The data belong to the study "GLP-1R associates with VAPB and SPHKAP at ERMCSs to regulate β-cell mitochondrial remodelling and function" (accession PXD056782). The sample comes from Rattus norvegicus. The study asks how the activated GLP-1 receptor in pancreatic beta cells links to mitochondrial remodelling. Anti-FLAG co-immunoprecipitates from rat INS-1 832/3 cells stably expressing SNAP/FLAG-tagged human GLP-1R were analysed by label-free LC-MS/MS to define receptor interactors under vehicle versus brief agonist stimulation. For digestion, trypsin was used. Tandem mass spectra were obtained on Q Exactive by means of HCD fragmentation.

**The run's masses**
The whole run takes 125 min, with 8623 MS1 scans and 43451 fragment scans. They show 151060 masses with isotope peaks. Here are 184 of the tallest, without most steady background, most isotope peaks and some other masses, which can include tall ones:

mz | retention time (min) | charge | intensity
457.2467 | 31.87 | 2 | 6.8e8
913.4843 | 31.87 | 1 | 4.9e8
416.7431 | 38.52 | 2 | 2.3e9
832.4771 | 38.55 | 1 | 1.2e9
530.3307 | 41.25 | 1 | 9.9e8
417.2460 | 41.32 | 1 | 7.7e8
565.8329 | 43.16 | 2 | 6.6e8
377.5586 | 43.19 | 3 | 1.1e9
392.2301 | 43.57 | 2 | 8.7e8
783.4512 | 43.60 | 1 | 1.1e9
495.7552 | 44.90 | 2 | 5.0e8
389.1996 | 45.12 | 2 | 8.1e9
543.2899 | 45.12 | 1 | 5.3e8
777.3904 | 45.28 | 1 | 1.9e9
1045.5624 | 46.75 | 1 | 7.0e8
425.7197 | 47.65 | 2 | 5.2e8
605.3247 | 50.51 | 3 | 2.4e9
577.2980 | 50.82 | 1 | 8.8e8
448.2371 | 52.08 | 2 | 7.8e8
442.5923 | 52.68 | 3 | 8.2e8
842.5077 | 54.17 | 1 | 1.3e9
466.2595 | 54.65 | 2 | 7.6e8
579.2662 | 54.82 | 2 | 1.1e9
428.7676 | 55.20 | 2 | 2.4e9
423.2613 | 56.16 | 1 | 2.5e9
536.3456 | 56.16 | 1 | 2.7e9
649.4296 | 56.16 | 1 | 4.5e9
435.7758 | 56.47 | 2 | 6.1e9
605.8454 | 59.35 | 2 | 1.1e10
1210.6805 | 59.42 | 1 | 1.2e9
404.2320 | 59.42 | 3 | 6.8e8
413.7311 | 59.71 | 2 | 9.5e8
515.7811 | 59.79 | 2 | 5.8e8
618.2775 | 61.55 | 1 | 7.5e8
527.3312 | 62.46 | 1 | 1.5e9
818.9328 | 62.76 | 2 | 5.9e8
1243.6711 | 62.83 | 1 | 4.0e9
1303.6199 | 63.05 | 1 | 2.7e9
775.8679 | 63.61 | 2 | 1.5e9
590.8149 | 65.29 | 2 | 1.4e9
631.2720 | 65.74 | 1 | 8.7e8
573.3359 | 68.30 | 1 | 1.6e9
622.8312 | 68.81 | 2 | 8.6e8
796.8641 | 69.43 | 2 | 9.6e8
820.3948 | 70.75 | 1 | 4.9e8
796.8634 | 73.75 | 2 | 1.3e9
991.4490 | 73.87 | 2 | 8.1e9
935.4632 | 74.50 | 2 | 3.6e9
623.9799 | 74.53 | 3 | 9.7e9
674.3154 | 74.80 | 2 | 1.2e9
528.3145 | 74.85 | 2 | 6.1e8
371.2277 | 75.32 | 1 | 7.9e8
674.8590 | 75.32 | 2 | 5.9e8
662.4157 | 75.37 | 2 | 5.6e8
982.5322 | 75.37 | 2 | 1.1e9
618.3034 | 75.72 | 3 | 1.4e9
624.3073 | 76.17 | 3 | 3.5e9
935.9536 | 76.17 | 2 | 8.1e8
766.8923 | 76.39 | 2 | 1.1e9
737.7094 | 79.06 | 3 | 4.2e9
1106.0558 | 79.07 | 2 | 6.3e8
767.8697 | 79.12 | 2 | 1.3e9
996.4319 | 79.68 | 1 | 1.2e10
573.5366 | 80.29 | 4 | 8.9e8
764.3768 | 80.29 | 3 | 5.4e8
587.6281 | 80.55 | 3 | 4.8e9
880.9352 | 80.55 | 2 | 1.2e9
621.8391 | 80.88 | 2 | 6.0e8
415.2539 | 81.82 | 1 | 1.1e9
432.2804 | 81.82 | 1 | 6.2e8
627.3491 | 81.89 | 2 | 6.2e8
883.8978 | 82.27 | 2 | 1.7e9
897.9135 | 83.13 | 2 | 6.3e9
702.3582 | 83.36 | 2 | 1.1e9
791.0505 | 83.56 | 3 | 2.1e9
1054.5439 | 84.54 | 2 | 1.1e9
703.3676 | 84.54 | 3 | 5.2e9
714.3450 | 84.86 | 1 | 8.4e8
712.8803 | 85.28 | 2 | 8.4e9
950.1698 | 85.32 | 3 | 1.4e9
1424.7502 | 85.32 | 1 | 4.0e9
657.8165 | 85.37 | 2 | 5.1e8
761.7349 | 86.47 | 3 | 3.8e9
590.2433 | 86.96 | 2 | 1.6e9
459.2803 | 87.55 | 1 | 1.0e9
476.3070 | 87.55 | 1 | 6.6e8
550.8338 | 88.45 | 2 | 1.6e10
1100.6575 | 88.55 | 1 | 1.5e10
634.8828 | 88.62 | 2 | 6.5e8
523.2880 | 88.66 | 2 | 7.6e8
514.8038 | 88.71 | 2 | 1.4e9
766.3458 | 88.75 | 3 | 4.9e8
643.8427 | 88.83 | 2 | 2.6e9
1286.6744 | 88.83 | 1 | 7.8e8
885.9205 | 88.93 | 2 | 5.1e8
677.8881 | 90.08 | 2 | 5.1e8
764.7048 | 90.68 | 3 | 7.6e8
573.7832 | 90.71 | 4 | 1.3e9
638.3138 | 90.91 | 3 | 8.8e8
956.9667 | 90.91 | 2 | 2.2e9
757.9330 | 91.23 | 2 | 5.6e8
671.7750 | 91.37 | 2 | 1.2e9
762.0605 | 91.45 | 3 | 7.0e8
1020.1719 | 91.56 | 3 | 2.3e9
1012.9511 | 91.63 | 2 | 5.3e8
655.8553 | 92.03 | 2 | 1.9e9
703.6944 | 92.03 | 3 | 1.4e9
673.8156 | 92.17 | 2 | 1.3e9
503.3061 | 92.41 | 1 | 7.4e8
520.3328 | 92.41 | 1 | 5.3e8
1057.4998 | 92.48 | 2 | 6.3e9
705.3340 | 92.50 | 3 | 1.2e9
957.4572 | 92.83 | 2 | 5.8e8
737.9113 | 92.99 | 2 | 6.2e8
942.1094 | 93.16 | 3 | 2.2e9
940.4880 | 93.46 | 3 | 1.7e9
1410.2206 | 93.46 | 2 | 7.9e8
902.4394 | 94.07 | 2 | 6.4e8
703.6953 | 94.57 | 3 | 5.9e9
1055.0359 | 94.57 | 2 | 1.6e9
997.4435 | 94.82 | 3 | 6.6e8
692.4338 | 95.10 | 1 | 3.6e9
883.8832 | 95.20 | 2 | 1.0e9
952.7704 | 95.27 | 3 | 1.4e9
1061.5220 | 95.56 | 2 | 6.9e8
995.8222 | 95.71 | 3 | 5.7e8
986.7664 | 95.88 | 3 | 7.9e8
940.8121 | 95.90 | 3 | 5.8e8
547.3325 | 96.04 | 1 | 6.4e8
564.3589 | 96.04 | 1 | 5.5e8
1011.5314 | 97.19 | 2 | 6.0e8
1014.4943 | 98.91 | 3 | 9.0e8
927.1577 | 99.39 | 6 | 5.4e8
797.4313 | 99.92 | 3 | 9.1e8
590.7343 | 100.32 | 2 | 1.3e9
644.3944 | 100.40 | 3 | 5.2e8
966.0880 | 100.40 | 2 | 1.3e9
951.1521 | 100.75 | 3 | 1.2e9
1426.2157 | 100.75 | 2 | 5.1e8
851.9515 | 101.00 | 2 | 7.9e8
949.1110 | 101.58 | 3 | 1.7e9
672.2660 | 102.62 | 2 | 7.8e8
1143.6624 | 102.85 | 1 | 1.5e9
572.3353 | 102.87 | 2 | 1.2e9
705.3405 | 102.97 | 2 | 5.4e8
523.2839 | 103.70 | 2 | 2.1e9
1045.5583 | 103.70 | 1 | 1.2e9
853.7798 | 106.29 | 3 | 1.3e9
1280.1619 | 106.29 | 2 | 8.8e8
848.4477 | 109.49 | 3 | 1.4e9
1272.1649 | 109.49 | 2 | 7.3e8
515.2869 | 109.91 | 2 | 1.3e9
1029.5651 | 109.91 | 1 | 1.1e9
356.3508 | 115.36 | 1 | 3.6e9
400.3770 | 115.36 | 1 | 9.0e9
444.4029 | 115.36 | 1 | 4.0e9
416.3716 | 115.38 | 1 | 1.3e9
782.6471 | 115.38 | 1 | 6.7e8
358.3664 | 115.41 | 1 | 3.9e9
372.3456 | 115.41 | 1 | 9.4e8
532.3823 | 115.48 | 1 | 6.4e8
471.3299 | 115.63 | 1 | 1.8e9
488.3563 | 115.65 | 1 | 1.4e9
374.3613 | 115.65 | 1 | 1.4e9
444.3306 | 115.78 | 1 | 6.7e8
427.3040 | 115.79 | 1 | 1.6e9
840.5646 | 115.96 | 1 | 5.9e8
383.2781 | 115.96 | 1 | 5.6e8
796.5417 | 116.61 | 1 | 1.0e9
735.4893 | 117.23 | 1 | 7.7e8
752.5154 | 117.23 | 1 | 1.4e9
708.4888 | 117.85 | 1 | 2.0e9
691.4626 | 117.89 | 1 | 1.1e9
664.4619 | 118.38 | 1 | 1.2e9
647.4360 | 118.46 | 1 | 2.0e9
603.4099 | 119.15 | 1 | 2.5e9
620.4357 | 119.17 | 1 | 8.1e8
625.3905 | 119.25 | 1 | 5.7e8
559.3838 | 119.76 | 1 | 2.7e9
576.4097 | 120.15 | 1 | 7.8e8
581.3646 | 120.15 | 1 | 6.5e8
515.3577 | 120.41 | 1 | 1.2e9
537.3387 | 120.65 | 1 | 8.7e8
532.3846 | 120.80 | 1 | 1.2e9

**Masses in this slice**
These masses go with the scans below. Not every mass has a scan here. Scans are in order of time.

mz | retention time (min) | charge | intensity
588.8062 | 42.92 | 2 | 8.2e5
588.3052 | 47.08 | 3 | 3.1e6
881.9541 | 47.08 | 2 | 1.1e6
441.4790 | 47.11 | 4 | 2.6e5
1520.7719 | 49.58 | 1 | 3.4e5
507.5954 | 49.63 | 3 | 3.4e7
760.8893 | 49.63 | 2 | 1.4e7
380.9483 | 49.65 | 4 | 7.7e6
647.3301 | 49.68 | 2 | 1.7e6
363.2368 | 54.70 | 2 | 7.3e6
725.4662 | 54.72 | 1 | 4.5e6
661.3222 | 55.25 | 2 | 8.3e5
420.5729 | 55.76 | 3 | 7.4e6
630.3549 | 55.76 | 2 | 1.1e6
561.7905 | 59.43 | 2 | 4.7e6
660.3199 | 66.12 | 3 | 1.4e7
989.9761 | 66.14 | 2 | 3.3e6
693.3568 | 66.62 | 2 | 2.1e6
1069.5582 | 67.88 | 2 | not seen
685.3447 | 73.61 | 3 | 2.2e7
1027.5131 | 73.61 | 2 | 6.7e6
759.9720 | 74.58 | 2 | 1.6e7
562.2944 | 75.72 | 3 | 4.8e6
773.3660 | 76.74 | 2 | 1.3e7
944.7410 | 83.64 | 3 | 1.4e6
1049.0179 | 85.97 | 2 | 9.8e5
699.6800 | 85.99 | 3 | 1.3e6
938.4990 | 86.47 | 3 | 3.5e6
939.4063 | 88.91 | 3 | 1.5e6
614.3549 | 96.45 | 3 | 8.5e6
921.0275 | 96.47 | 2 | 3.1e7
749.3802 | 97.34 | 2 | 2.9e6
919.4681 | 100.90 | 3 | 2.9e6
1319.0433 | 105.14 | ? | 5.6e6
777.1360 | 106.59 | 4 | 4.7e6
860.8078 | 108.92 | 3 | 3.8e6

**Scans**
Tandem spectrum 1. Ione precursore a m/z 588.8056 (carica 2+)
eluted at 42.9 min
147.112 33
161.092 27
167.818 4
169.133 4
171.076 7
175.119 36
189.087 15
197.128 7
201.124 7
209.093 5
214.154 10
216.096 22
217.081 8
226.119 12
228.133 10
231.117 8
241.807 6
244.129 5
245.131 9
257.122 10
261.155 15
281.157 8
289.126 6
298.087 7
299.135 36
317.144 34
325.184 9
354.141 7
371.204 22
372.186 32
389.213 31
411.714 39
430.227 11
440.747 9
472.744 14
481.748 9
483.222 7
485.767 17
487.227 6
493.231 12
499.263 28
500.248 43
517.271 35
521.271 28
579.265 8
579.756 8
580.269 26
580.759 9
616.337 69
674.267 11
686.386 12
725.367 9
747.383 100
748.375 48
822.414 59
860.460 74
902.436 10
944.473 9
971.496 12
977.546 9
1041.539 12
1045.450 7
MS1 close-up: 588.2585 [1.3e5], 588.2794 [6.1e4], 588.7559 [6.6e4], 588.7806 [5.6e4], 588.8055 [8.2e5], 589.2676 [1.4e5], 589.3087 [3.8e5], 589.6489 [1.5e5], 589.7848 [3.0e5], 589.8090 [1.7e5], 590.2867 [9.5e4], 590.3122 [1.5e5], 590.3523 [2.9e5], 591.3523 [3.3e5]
Proposed peptides:
- TSQLMVQQNK (0.99)
Peak identities:
747.383	y6
860.460	y7
616.337	y5
500.248	y4-NH3
299.135	b3-H2O
517.271	y4
317.144	b3
147.112	y1
372.186	y3-NH3
389.213	y3
499.263	y4-H2O
161.092	a2
216.096	int. SQ
371.204	y3-H2O
261.155	y2
189.087	b2
971.496	y8-NH3
430.227	b4
257.122	int. QQ
228.133	int. VQ
245.131	int. LM
231.117	int. MV
171.076	b2-H2O
244.129	y2-NH3

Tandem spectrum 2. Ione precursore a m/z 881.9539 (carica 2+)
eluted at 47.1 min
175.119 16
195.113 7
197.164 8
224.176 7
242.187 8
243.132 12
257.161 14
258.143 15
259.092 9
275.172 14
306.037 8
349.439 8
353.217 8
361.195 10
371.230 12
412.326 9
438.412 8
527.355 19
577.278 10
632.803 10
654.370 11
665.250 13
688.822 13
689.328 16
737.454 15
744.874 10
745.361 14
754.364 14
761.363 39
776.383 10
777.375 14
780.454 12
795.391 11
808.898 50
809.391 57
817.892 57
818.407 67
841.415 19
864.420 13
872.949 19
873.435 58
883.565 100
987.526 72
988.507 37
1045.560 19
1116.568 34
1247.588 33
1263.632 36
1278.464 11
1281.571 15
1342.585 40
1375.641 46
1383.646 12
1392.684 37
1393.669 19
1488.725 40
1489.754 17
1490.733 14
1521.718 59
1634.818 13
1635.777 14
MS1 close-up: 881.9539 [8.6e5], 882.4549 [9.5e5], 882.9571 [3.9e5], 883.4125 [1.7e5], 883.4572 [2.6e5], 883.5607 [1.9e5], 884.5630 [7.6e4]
Proposed peptides:
- KLEEFEGEREQLQK (0.99)
Peak identities:
987.526	y8
1521.718	y12
873.435	precursor-NH3++
809.391	y13-NH3++
817.892	y13++
808.898	b13++
1375.641	b11
1488.725	b12
761.363	y12++
1392.684	y11
1263.632	y10
1116.568	y9
1247.588	b10
872.949	precursor-H2O++
258.143	y2-NH3
275.172	y2
257.161	y2-H2O
1634.818	y13
243.132	int. LE
371.230	b3
776.383	b6
744.874	b12++
259.092	int. EE
353.217	b3-H2O
242.187	b2
224.176	b2-H2O

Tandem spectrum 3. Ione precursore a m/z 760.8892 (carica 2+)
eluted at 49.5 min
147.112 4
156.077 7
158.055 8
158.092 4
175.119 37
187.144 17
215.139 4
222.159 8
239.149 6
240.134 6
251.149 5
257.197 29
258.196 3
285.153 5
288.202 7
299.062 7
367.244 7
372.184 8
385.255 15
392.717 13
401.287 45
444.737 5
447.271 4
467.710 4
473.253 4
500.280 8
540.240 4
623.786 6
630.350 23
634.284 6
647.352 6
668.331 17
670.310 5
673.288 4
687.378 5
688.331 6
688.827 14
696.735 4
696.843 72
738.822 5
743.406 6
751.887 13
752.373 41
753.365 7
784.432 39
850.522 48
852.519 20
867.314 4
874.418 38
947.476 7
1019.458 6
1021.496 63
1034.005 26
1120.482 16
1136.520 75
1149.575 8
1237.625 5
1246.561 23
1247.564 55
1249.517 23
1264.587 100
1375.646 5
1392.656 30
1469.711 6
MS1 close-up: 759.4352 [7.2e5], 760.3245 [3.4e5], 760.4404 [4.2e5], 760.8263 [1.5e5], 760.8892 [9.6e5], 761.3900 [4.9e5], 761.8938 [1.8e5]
Proposed peptides:
- KKQDFDENDILR (0.99)
Peak identities:
1264.587	y10
1136.520	y9
696.843	y11++
1021.496	y8
1247.564	y10-NH3
401.287	y3
752.373	precursor-NH3++
874.418	y7
175.119	y1
1392.656	y11
257.197	b2
1246.561	y10-H2O
630.350	y5
1120.482	b9
385.255	b3
751.887	precursor-H2O++
500.280	b4
372.184	int. KQD
367.244	b3-H2O
288.202	y2
623.786	y10-H2O++
688.331	y11-NH3++
647.352	b5
1375.646	y11-NH3
158.092	y1-NH3

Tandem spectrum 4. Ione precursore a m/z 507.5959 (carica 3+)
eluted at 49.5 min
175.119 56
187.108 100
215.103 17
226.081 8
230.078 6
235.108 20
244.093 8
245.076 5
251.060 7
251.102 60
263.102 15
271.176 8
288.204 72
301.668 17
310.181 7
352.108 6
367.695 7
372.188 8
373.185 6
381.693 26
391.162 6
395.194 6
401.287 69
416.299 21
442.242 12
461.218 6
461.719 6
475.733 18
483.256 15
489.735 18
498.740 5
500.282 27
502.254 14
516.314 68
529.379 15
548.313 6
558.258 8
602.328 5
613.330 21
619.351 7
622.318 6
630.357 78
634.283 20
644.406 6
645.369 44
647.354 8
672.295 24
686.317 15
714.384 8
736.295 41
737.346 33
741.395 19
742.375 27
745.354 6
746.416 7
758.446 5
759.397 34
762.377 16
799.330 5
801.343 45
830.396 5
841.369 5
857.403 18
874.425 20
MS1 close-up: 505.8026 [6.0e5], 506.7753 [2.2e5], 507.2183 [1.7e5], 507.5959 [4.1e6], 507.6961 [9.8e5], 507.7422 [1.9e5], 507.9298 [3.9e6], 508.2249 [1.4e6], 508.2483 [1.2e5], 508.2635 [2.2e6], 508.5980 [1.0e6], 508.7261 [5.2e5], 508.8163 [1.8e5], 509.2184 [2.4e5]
The same neutral mass as scan 3, at another charge and at about the same time. The peaks in common include scan 3's b4, b5, y1, y2, y3, y5 and y7.
Proposed peptides:
- KKQDFDENDILR (0.99)
Peak identities:
630.357	y5
288.204	y2
401.287	y3
516.314	y4
175.119	y1
759.397	y6
742.375	y6-NH3
500.282	b4
381.693	b6++
613.330	y5-NH3
235.108	int. DF-CO
874.425	y7
741.395	y6-H2O
857.403	y7-NH3
762.377	b6
483.256	b4-NH3
263.102	int. DF
271.176	y2-NH3
244.093	int. QD
372.188	int. KQD
647.354	b5
391.162	int. QDF
745.354	b6-NH3
230.078	int. ND
245.076	int. DE

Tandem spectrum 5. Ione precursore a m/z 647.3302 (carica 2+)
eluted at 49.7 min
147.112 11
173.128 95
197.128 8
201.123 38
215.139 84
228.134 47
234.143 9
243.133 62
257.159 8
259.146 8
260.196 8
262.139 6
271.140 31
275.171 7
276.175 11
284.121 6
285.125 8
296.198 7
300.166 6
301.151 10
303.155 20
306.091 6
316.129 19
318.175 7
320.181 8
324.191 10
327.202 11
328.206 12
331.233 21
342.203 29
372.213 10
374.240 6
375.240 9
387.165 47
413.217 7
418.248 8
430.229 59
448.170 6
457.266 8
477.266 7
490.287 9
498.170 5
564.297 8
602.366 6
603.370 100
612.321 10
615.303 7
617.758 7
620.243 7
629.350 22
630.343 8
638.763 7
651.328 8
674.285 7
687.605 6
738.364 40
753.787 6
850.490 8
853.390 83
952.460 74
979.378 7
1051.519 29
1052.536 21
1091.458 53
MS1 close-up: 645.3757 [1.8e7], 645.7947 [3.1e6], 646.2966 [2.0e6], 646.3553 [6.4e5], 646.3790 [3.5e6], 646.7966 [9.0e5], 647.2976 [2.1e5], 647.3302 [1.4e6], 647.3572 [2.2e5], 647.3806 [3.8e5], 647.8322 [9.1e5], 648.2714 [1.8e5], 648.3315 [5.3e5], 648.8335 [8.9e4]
Proposed peptides:
- ELVVDSSSSGVSK (0.99)
Peak identities:
215.139	a2
853.390	y9
952.460	y10
243.133	b2
738.364	y8
342.203	b3
1051.519	y11
147.112	y1
324.191	b3-H2O
234.143	y2
564.297	y6
651.328	y7
477.266	y5

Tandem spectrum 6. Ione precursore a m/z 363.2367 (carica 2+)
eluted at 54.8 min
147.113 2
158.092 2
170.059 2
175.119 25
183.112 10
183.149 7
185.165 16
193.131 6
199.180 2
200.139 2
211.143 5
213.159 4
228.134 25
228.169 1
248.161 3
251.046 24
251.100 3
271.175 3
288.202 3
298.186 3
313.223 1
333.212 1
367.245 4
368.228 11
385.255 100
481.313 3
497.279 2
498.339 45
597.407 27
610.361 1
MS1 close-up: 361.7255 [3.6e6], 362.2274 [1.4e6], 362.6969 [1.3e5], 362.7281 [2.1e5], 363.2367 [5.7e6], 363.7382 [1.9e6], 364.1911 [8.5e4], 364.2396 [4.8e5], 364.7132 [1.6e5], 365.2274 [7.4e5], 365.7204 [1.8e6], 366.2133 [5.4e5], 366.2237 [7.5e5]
Proposed peptides:
- GAVIPIR (0.99)
Peak identities:
385.255	y3
498.339	y4
597.407	y5
175.119	y1
228.134	b3
185.165	int. VI-CO
368.228	y3-NH3
183.149	int. IP-CO
211.143	int. IP
213.159	int. VI
367.245	y3-H2O
271.175	y2-NH3
288.202	y2
481.313	y4-NH3
158.092	y1-NH3
200.139	a3

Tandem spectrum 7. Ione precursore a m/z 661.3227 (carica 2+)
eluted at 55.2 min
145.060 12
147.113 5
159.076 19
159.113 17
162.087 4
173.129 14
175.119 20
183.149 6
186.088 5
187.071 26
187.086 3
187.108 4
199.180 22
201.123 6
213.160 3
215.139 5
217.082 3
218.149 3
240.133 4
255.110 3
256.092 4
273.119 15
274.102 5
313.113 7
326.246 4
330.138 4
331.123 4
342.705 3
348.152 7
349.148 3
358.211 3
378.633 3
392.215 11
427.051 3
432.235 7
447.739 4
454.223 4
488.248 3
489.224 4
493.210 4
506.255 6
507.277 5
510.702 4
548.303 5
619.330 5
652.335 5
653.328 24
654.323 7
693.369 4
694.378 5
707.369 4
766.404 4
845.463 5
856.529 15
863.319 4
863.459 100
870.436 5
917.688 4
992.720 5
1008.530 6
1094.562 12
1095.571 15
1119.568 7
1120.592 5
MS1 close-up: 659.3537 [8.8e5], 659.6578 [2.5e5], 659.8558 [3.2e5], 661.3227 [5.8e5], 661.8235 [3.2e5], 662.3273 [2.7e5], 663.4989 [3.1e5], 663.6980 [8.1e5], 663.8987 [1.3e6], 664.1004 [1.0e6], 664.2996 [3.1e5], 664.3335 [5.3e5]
Proposed peptides:
- DASGQPIFNSSAK (0.99)
Peak identities:
863.459	y8
187.071	b2
653.328	y6
159.076	a2
273.119	int. SGQ
145.060	int. SG
392.215	y4
313.113	b4-H2O
432.235	y8++
201.123	y2-NH3
506.255	y5
845.463	y8-H2O
274.102	b3
147.113	y1
186.088	int. GQ
489.224	y5-NH3
766.404	y7
256.092	b3-H2O
331.123	b4
255.110	int. SGQ-H2O
358.211	int. PIF
488.248	y5-H2O
349.148	int. FNS
218.149	y2

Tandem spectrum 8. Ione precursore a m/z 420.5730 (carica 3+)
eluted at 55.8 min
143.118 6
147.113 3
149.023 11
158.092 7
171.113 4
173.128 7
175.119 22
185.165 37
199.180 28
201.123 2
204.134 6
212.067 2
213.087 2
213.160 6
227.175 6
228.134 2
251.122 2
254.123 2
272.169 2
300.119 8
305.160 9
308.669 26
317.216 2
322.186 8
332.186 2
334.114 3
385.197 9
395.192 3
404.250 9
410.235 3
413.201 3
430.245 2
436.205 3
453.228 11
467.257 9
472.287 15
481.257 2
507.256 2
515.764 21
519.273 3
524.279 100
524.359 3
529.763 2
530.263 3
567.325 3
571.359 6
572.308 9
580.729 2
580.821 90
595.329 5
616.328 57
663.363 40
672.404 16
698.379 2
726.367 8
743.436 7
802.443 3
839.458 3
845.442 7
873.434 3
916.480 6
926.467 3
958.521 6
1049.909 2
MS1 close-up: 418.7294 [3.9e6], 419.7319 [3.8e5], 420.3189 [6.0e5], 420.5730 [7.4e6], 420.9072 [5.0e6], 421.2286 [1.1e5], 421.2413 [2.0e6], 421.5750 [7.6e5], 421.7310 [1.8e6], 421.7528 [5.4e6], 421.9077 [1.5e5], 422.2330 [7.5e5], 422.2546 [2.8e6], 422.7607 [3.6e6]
Proposed peptides:
- VLNNRPIMFR (0.99)
Peak identities:
524.279	y8++
580.821	y9++
663.363	y5
185.165	a2
175.119	y1
515.764	y8-NH3++
453.228	y3
467.257	y7++
305.160	y2-NH3
404.250	b7++
572.308	y9-NH3++
322.186	y2
158.092	y1-NH3
213.160	b2
916.480	y7-NH3
802.443	y6-NH3
410.235	y6++
436.205	y3-NH3
332.186	y5++
228.134	int. LN

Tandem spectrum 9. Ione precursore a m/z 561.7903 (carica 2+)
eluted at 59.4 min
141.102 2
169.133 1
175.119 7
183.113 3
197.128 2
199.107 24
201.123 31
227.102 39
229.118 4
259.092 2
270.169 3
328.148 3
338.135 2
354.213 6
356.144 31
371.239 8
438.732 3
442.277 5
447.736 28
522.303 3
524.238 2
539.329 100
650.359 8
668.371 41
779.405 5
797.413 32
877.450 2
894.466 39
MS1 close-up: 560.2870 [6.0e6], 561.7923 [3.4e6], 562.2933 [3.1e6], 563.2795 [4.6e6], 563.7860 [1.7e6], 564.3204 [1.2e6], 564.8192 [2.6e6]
Proposed peptides:
- DLPEEPAPVR (0.90)
Peak identities:
539.329	y5
668.371	y6
894.466	y8
227.102	int. PE
797.413	y7
356.144	int. PEE
201.123	a2
447.736	y8++
199.107	int. PE-CO
650.359	y6-H2O
371.239	y3
175.119	y1
354.213	y3-NH3
442.277	y4
779.405	y7-H2O
229.118	b2
438.732	y8-H2O++
522.303	y5-NH3
270.169	y5++
259.092	int. EE
197.128	int. PV
338.135	int. PEE-H2O
524.238	int. PEEPA
169.133	int. PV-CO

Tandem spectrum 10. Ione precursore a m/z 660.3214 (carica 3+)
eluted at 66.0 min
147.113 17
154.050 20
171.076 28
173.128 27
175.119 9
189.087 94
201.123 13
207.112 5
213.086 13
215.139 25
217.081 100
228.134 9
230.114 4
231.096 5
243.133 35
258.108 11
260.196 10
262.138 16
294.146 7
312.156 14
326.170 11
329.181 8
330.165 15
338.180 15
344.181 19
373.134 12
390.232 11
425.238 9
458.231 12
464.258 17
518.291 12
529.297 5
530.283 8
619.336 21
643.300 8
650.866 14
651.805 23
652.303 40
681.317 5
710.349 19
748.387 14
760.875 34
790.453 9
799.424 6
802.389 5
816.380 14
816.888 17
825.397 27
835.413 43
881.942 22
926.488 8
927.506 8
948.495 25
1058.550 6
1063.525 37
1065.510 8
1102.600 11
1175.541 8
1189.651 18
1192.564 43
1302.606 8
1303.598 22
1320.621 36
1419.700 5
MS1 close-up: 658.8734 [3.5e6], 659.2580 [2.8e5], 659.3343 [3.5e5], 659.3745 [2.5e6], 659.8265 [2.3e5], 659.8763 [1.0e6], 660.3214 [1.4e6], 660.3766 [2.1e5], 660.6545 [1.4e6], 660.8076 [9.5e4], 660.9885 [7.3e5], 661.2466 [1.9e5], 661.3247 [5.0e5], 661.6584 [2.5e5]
Proposed peptides:
- SELETVQEDLSETQKDK (0.99)
Peak identities:
217.081	b2
189.087	a2
835.413	y7
1192.564	y10
652.303	y11-NH3++
1063.525	y9
1320.621	y11
243.133	int. EL
760.875	y13++
173.128	int. TV-CO
825.397	y14++
215.139	int. EL-CO
948.495	y8
651.805	y11-H2O++
881.942	y15++
1303.598	y11-NH3
619.336	y5
710.349	y12++
344.181	int. LET
816.888	y14-NH3++
147.113	y1
262.138	y2
330.165	b3
312.156	b3-H2O
748.387	y6
816.380	y14-H2O++
213.086	int. ET-H2O
201.123	int. TV
373.134	int. QED
518.291	y4
326.170	int. LET-H2O
390.232	y3
258.108	int. QE
228.134	int. VQ
1302.606	y11-H2O
329.181	int. TVQ
1175.541	y10-NH3
231.096	int. ET
1419.700	y12
230.114	int. TQ

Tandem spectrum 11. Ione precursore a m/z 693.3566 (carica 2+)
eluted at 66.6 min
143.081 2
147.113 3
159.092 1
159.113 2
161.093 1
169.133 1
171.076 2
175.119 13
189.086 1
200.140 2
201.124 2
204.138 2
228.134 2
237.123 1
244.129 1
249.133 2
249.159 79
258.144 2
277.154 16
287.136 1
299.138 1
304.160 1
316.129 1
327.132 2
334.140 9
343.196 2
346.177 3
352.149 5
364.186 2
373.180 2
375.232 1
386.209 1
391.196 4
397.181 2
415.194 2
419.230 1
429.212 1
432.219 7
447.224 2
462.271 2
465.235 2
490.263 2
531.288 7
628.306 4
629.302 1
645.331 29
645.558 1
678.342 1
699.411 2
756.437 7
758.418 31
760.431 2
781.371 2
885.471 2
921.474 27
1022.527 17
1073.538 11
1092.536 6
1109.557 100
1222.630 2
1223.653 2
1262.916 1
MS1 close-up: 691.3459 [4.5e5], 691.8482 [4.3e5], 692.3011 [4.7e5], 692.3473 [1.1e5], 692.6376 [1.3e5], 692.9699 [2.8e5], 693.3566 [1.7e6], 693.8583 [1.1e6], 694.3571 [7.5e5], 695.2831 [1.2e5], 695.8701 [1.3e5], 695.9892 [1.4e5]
Proposed peptides:
- YISTYINVQER (0.99)
Peak identities:
1109.557	y9
249.159	a2
758.418	y6
645.331	y5
921.474	y7
1022.527	y8
277.154	b2
175.119	y1
334.140	int. STY-H2O
432.219	y3
531.288	y4
1092.536	y9-NH3
352.149	int. STY
391.196	int. YIN
346.177	b3-H2O
171.076	int. ST-H2O
364.186	b3
201.124	int. IS
415.194	y3-NH3
490.263	int. YINV
228.134	int. IN
447.224	b4-H2O
1222.630	y10
200.140	int. IN-CO
465.235	b4
189.086	int. ST
304.160	y2
287.136	y2-NH3
161.093	int. ST-CO

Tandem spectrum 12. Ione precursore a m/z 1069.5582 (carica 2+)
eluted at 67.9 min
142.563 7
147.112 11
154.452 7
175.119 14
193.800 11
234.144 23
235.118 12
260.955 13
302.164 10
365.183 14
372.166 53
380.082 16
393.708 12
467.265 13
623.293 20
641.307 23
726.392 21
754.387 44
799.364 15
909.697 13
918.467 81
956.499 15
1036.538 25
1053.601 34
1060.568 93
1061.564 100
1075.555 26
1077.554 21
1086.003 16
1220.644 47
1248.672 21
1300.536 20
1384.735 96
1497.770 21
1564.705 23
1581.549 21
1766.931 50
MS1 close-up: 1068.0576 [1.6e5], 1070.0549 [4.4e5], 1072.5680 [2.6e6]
Proposed peptides:
- FSHPTALPQQIPSQQLMSK (0.90)
Peak identities:
1384.735	y12
1060.568	precursor-H2O++
918.467	y8
372.166	b3
1766.931	y16
1220.644	b11
754.387	b7
641.307	b6
234.144	y2
726.392	a7
623.293	b6-H2O
365.183	y3
235.118	int. HP
147.112	y1

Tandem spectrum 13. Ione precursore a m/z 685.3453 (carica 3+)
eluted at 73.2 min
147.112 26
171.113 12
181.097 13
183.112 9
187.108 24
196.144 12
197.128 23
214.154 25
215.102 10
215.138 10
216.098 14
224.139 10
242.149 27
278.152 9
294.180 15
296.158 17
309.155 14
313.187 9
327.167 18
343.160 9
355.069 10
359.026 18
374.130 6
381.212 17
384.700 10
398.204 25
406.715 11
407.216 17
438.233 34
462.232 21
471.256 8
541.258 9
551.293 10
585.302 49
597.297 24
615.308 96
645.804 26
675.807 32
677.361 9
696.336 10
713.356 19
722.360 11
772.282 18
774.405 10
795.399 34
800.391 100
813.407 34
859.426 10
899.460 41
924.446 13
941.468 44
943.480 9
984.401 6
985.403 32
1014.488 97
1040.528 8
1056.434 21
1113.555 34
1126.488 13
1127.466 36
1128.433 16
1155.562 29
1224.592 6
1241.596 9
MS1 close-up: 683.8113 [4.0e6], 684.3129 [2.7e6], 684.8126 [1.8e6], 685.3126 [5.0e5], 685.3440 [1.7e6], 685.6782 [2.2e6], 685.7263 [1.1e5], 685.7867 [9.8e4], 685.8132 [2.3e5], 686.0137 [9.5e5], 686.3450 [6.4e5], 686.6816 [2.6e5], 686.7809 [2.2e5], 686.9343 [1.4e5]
Proposed peptides:
- KLGGDGSPTQVDVSQFGSFK (0.99)
Peak identities:
800.391	y7
1014.488	y9
615.308	b7
585.302	y5
941.468	b10
899.460	y8
795.399	b9-H2O
1113.555	y10
438.233	y4
813.407	b9
1155.562	b12
147.112	y1
398.204	b9-H2O++
597.297	b7-H2O
187.108	int. VS
462.232	b10-H2O++
713.356	y6
327.167	int. PTQ
381.212	y3
294.180	y2
216.098	int. SQ
309.155	int. PTQ-H2O
924.446	b10-NH3
171.113	int. LG
215.102	int. VD
696.336	y6-NH3
541.258	int. PTQVD
343.160	int. QVD
1040.528	b11
471.256	b5
1224.592	y11-NH3

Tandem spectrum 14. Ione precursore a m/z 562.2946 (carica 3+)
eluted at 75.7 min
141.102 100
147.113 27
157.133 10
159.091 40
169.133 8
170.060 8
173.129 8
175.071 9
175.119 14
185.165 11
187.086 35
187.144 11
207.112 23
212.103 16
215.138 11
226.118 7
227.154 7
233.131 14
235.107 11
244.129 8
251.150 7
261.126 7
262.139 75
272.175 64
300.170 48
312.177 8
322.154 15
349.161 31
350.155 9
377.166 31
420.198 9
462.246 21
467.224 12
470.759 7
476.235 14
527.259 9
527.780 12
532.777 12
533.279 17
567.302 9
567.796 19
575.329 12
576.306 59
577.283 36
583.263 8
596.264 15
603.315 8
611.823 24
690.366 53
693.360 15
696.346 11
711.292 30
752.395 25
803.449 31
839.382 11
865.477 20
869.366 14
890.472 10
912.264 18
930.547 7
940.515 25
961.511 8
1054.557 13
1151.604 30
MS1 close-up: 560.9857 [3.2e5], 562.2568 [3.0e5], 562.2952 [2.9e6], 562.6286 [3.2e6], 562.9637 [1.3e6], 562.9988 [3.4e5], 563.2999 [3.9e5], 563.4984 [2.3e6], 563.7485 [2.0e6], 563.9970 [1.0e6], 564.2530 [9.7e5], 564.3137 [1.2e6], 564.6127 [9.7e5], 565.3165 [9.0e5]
Proposed peptides:
- LWYAPNHIITVDDK (0.99)
Peak identities:
262.139	y2
272.175	a2
576.306	y10++
690.366	y6
300.170	b2
159.091	immonium W
577.283	y5
803.449	y7
377.166	y3
349.161	int. PNH
1151.604	y10
147.113	y1
940.515	y8
611.823	y11++
207.112	int. YA-CO
462.246	y8-NH3++
567.796	y10-NH3++
212.103	int. PN
693.360	y12++
476.235	y4
1054.557	y9
575.329	int. PNHII
527.780	y9++
187.144	int. IT-CO
215.138	int. IT
235.107	int. YA
567.302	y10-H2O++
420.198	int. APNH
603.315	y11-NH3++
244.129	y2-H2O
470.759	y8++
251.150	int. HI

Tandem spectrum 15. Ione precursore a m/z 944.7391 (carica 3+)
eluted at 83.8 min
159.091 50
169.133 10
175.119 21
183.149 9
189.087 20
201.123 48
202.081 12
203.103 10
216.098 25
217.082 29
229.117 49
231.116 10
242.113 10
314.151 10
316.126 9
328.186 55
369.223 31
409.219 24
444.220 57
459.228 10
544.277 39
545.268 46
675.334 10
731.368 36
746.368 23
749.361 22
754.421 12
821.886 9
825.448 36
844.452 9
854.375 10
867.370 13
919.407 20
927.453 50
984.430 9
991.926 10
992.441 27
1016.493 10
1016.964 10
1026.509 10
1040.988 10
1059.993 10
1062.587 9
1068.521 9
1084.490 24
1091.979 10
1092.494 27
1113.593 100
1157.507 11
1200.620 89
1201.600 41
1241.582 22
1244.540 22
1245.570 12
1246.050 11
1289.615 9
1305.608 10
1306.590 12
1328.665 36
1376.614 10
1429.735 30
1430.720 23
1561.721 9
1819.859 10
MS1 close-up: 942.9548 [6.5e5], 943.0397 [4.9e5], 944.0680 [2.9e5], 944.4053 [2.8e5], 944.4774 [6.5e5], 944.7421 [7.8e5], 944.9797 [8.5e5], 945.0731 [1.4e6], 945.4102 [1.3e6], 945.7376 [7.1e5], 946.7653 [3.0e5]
Proposed peptides: not identified

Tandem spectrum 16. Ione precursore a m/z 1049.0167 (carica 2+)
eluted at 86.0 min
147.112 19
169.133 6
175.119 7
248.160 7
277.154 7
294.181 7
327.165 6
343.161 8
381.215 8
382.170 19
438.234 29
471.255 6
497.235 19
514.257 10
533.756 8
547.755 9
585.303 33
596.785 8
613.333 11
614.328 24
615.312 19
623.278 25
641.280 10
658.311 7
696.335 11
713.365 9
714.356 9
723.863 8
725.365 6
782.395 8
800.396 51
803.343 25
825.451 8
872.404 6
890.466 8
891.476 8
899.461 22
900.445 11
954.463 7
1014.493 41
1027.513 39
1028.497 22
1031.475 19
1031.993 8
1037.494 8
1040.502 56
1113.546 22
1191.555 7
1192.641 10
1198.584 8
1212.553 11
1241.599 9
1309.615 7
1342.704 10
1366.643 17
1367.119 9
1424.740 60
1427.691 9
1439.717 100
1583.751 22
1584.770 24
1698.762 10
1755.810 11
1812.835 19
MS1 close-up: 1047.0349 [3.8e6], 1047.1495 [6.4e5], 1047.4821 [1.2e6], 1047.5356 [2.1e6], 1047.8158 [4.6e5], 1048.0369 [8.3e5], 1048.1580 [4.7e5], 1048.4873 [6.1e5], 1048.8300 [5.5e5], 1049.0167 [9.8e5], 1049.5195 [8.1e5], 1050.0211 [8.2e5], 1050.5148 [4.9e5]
Compared with scan 13, the neutral mass is about 43.00 Da heavier. Recurring here: that scan's y3, y4, y5, y6, y7, y8, y9 and y10. Moved by the same mass: that scan's b5 to 514.257, b7 to 658.311, b12 to 1198.584.
Proposed peptides:
- [+43.0058]-KLGGDGSPTQVDVSQFGSFK (0.90)
Peak identities:
1439.717	y13
1040.502	precursor-NH3++
800.396	y7
1014.493	y9
585.303	y5
438.234	y4
899.461	y8
1113.546	y10
1583.751	y15
497.235	b5-NH3
147.112	y1
1812.835	y18
1366.643	b14-H2O
1755.810	y17
696.335	y6-NH3
514.257	b5
641.280	b7-NH3
1241.599	y11
713.365	y6
381.215	y3
1198.584	b12
782.395	y7-H2O
533.756	b11-NH3++
343.161	int. QVD
954.463	y19-H2O++
658.311	b7
294.181	y2
277.154	y2-NH3
327.165	int. PTQ

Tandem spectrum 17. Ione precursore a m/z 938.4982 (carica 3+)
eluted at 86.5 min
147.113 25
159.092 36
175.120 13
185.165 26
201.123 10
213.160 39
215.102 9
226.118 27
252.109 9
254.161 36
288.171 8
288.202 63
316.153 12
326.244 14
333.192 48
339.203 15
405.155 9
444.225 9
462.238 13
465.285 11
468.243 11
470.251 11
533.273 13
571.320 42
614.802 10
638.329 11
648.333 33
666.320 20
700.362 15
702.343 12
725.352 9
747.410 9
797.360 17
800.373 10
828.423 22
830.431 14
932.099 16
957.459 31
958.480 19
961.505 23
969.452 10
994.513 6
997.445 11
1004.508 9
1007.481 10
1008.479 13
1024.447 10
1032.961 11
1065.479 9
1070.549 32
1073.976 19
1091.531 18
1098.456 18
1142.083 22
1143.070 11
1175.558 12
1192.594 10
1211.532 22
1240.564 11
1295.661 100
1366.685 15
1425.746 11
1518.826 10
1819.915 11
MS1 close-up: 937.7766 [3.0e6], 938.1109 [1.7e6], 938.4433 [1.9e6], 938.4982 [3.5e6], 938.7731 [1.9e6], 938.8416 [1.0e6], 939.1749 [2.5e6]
Proposed peptides:
- IVIFQSKPEIQ[+0.9840]YAPQLEQEPADLR (0.45)
- IVIFQ[+0.9840]SKPEIQYAPQLEQEPADLR (0.35)
- IVIFQSKPEIQYAPQLEQEPADLR as its M+1 isotope (0.10)
The extra dalton could be deamidation or an isotope peak.
Peak identities under the best match:
1295.661	y11
288.202	y2
571.320	y5
213.160	b2
648.333	y11++
1070.549	y9
957.459	y8
185.165	a2
828.423	y7
339.203	int. PQL
700.362	y6
1366.685	y12
326.244	b3
175.120	y1
468.243	int. PQLE
1518.826	b13
725.352	int. PQLEQE

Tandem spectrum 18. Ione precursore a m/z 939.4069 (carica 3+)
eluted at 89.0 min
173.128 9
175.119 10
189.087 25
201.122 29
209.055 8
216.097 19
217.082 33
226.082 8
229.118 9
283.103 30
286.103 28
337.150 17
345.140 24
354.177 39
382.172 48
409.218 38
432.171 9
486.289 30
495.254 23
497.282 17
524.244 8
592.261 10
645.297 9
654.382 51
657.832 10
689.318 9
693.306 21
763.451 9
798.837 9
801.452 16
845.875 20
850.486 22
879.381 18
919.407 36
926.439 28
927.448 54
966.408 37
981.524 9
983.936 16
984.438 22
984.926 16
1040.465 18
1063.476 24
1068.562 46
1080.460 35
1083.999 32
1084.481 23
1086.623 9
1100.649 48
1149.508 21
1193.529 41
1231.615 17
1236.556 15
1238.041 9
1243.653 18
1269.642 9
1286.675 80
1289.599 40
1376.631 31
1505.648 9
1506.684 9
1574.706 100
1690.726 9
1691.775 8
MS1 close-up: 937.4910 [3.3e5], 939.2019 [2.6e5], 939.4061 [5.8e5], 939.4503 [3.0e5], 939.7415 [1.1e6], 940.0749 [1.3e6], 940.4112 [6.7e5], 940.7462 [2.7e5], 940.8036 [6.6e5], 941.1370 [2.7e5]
Proposed peptides:
- SEQSSMSIEFGQESPEHSLAMDFSR (0.99)
Peak identities:
1289.599	y11
409.218	y3
919.407	y16++
217.082	b2
1083.999	y19++
1376.631	y12
926.439	y8
189.087	a2
345.140	b3
984.438	y17++ iso1
1149.508	y20++
845.875	y15++
1040.465	y18++
983.936	y17++
1236.556	y22++
175.119	y1
645.297	y11++
432.171	b4
1505.648	y13
1690.726	y15
524.244	y4

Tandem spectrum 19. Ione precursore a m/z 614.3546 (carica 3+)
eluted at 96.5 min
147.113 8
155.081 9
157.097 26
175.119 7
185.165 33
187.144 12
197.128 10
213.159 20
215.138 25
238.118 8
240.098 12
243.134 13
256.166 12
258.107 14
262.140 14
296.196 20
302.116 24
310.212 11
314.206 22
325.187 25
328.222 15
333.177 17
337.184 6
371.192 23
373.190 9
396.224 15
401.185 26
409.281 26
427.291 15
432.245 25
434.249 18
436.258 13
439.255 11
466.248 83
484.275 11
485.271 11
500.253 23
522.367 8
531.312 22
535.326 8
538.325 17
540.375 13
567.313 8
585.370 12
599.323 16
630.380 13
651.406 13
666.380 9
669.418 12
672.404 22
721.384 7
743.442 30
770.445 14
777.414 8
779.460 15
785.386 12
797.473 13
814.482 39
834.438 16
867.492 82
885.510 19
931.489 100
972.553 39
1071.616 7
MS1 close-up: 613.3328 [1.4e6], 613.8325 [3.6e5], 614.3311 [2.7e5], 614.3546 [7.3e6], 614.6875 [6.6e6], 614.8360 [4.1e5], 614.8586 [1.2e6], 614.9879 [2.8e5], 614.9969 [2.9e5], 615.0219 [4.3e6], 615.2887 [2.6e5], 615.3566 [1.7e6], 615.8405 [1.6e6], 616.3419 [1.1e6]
Proposed peptides:
- VLTILEQIPGM[+15.9949]VVVADK (0.99)
Peak identities:
931.489	y9
466.248	y9++
867.492	y9-CH4SO
185.165	a2
401.185	int. PGM[+15.9949]V
409.281	b4-H2O
432.245	y4
215.138	int. LT
302.116	int. PGM[+15.9949]
371.192	int. LEQ
500.253	int. PGM[+15.9949]VV
531.312	y5
314.206	b3
296.196	b3-H2O
213.159	b2
434.249	y9-CH4SO++
333.177	y3
599.323	int. PGM[+15.9949]VVV
834.438	y8
779.460	b7-H2O
427.291	b4
328.222	int. LTI
396.224	int. QIPG
262.140	y2
770.445	y8-CH4SO
258.107	int. EQ
540.375	b5
797.473	b7
651.406	b6-H2O
243.134	int. LE
630.380	y6
669.418	b6
187.144	int. LT-CO
240.098	int. EQ-H2O
310.212	int. LTI-H2O
484.275	int. ILEQ
197.128	int. LT-H2O
155.081	int. PG
522.367	b5-H2O
777.414	y7
147.113	y1

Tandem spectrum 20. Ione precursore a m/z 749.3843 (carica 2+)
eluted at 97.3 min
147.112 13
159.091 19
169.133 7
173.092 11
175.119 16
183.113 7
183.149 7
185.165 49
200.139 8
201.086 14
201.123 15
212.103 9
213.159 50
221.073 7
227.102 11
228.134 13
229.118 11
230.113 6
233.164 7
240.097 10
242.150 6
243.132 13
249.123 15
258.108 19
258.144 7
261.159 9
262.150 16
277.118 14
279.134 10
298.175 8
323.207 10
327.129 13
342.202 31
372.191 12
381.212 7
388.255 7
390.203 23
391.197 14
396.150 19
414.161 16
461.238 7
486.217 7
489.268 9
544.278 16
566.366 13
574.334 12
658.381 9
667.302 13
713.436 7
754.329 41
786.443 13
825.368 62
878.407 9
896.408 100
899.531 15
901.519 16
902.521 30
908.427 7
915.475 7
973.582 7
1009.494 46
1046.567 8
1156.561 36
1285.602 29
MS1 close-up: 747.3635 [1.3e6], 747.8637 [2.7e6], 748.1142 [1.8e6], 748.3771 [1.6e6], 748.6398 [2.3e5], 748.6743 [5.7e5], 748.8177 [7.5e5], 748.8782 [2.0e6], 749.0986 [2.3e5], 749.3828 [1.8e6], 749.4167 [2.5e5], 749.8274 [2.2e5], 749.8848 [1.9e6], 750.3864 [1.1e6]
Proposed peptides:
- VLEFLAASFEESR (0.99)
Peak identities:
896.408	y8
825.368	y7
213.159	b2
185.165	a2
1009.494	y9
754.329	y6
1156.561	y10
342.202	b3
1285.602	y11
390.203	int. LEF
175.119	y1
262.150	y2
249.123	int. EF-CO
277.118	int. EF
391.197	y3
667.302	y5
243.132	int. LE
372.191	int. LEF-H2O
212.103	int. AAS-H2O
489.268	b4
261.159	int. FL
878.407	y8-H2O
233.164	int. FL-CO
461.238	int. EFLA
230.113	int. AAS

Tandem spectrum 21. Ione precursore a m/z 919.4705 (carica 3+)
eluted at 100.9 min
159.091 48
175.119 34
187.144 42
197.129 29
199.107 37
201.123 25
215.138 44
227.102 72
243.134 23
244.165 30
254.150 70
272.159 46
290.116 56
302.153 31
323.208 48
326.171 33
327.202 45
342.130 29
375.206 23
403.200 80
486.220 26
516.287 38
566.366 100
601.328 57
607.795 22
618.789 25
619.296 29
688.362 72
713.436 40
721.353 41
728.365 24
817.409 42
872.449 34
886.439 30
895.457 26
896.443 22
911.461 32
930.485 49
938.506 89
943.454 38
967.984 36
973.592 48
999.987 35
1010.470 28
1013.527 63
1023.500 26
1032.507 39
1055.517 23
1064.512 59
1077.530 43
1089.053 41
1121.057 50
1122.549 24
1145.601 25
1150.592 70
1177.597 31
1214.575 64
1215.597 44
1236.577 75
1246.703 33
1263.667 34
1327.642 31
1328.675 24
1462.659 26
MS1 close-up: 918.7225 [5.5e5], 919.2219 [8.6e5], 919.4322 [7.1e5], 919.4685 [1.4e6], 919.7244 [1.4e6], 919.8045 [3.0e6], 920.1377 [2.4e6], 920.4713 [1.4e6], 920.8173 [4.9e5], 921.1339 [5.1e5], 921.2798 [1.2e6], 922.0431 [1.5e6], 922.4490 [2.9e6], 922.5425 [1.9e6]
Proposed peptides:
- ITGMLLEIDNSELLHM[+15.9949]LESPESLR (0.99)
Peak identities:
403.200	b4
688.362	y6
254.150	b3-H2O
1214.575	y10
1013.527	y9-CH4SO
1064.512	y18++
601.328	y5
290.116	int. TGM
1121.057	y19++
930.485	y8
272.159	b3
215.138	b2
1077.530	y9
187.144	a2
817.409	y7
1089.053	y19-CH4SO++
943.454	y16++
516.287	b5
999.987	y17++
1263.667	y11-CH4SO
175.119	y1
302.153	int. GML
1177.597	y20++
244.165	a3
197.129	b2-H2O
1145.601	y20-CH4SO++
1055.517	y18-H2O++
375.206	a4
607.795	y10++

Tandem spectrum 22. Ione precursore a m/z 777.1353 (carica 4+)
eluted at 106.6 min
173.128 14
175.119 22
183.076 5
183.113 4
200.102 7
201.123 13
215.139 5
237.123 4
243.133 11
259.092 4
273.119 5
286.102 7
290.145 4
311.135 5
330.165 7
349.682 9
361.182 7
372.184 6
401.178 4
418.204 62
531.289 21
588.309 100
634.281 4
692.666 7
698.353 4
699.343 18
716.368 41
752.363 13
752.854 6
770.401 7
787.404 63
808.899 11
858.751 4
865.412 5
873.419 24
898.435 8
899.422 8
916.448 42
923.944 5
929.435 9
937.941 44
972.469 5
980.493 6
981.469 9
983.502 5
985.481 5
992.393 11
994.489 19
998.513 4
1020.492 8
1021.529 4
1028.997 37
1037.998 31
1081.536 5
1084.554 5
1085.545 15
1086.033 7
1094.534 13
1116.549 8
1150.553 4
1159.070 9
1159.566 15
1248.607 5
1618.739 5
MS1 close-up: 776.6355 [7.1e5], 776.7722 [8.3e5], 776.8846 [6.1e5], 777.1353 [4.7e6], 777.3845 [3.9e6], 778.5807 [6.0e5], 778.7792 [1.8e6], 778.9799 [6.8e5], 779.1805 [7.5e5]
Proposed peptides:
- KQDFDENDILRELEELSLEAQGIGADR as its M+2 isotope (0.99)
Peak identities:
588.309	y6
787.404	y8
418.204	y4
937.941	b15++
916.448	y9
716.368	y7
1028.997	b17-H2O++
1037.998	b17++
873.419	b14++
175.119	y1
531.289	y5
994.489	b16++
699.343	y7-NH3
1159.566	b19++ iso1
173.128	int. LS-CO
1094.534	b18++
201.123	int. LS
752.363	b12++
243.133	int. EL
992.393	b8
808.899	b13++
349.682	y7-H2O++
1159.070	b19++
929.435	b15-NH3++
899.422	y9-NH3
898.435	y9-H2O
200.102	int. AQ
361.182	y3
1086.033	b18-NH3++
330.165	int. ELS
372.184	b3
215.139	int. EL-CO
985.481	b16-H2O++
273.119	y2-NH3
401.178	y4-NH3
290.145	y2
634.281	b5
1150.553	b19-NH3++
698.353	y7-H2O
183.113	int. LS-H2O
259.092	int. EE

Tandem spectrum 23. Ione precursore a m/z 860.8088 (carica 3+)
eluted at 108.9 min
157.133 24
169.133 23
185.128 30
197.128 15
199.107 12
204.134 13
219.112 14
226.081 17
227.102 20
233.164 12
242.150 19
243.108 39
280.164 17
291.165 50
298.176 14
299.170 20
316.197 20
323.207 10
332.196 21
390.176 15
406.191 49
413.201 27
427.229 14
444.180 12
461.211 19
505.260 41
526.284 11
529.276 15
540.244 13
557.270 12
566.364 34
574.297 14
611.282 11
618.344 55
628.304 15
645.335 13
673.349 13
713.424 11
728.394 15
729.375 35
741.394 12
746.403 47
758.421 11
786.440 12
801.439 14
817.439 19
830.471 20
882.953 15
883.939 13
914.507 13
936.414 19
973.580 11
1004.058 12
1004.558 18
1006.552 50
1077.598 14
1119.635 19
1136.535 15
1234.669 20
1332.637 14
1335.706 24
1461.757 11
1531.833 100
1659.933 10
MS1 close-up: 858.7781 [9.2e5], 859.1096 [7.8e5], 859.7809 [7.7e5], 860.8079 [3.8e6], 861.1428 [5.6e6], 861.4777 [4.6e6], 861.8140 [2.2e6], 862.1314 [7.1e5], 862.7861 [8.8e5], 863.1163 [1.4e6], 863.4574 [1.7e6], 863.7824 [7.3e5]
Proposed peptides:
- LANQFALYKPVTDLFLQLVDSGK (0.99)
Peak identities:
1531.833	y14
618.344	y6
1006.552	y9
291.165	y3
406.191	y4
746.403	y7
505.260	y5
243.108	int. NQ
729.375	y7-NH3
185.128	b2
413.201	int. PVTD
157.133	a2
1335.706	y12
169.133	int. PV-CO
332.196	int. FAL
299.170	b3
1234.669	y11
830.471	y15++
242.150	int. LQ
1119.635	y10
461.211	int. ANQF
1004.558	y18++ iso1
280.164	int. PVT-H2O
390.176	int. NQF
728.394	y7-H2O
197.128	int. PV
628.304	b6-NH3
574.297	b5
298.176	int. PVT
427.229	b4
1077.598	y19++
219.112	int. FA
204.134	y2
673.349	int. PVTDLF
645.335	b6
557.270	b5-NH3
1004.058	y18++
741.394	b7-NH3
526.284	int. PVTDL
758.421	b7
1461.757	b13
1659.933	y15

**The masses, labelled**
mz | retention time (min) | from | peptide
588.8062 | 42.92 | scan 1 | TSQLMVQQNK
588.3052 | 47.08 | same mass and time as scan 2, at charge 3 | KLEEFEGEREQLQK
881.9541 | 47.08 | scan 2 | KLEEFEGEREQLQK
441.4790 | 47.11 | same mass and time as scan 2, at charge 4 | KLEEFEGEREQLQK
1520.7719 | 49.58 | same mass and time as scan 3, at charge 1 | KKQDFDENDILR
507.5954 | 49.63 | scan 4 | KKQDFDENDILR
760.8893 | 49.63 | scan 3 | KKQDFDENDILR
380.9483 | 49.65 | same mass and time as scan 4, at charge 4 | KKQDFDENDILR
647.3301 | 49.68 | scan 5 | ELVVDSSSSGVSK
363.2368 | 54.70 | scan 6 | GAVIPIR
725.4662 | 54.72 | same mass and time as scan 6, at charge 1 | GAVIPIR
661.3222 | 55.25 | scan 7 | DASGQPIFNSSAK
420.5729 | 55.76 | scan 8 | VLNNRPIMFR
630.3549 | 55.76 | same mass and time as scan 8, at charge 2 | VLNNRPIMFR
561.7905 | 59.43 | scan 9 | DLPEEPAPVR
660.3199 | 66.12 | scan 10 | SELETVQEDLSETQKDK
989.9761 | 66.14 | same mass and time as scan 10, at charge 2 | SELETVQEDLSETQKDK
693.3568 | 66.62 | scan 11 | YISTYINVQER
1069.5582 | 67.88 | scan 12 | FSHPTALPQQIPSQQLMSK
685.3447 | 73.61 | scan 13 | KLGGDGSPTQVDVSQFGSFK
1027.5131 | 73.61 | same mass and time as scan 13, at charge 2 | KLGGDGSPTQVDVSQFGSFK
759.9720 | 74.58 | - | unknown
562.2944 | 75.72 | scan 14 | LWYAPNHIITVDDK
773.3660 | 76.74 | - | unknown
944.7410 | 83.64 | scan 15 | unknown
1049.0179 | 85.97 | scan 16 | [+43.0058]-KLGGDGSPTQVDVSQFGSFK
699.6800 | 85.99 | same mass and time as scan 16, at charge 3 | [+43.0058]-KLGGDGSPTQVDVSQFGSFK
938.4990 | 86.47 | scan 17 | IVIFQSKPEIQ[+0.9840]YAPQLEQEPADLR (uncertain)
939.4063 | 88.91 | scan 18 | SEQSSMSIEFGQESPEHSLAMDFSR
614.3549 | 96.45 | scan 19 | VLTILEQIPGM[+15.9949]VVVADK
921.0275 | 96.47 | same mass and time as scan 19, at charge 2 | VLTILEQIPGM[+15.9949]VVVADK
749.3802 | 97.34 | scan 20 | VLEFLAASFEESR
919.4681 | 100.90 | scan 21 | ITGMLLEIDNSELLHM[+15.9949]LESPESLR
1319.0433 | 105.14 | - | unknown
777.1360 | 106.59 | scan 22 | KQDFDENDILRELEELSLEAQGIGADR as its M+2 isotope
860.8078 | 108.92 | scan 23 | LANQFALYKPVTDLFLQLVDSGK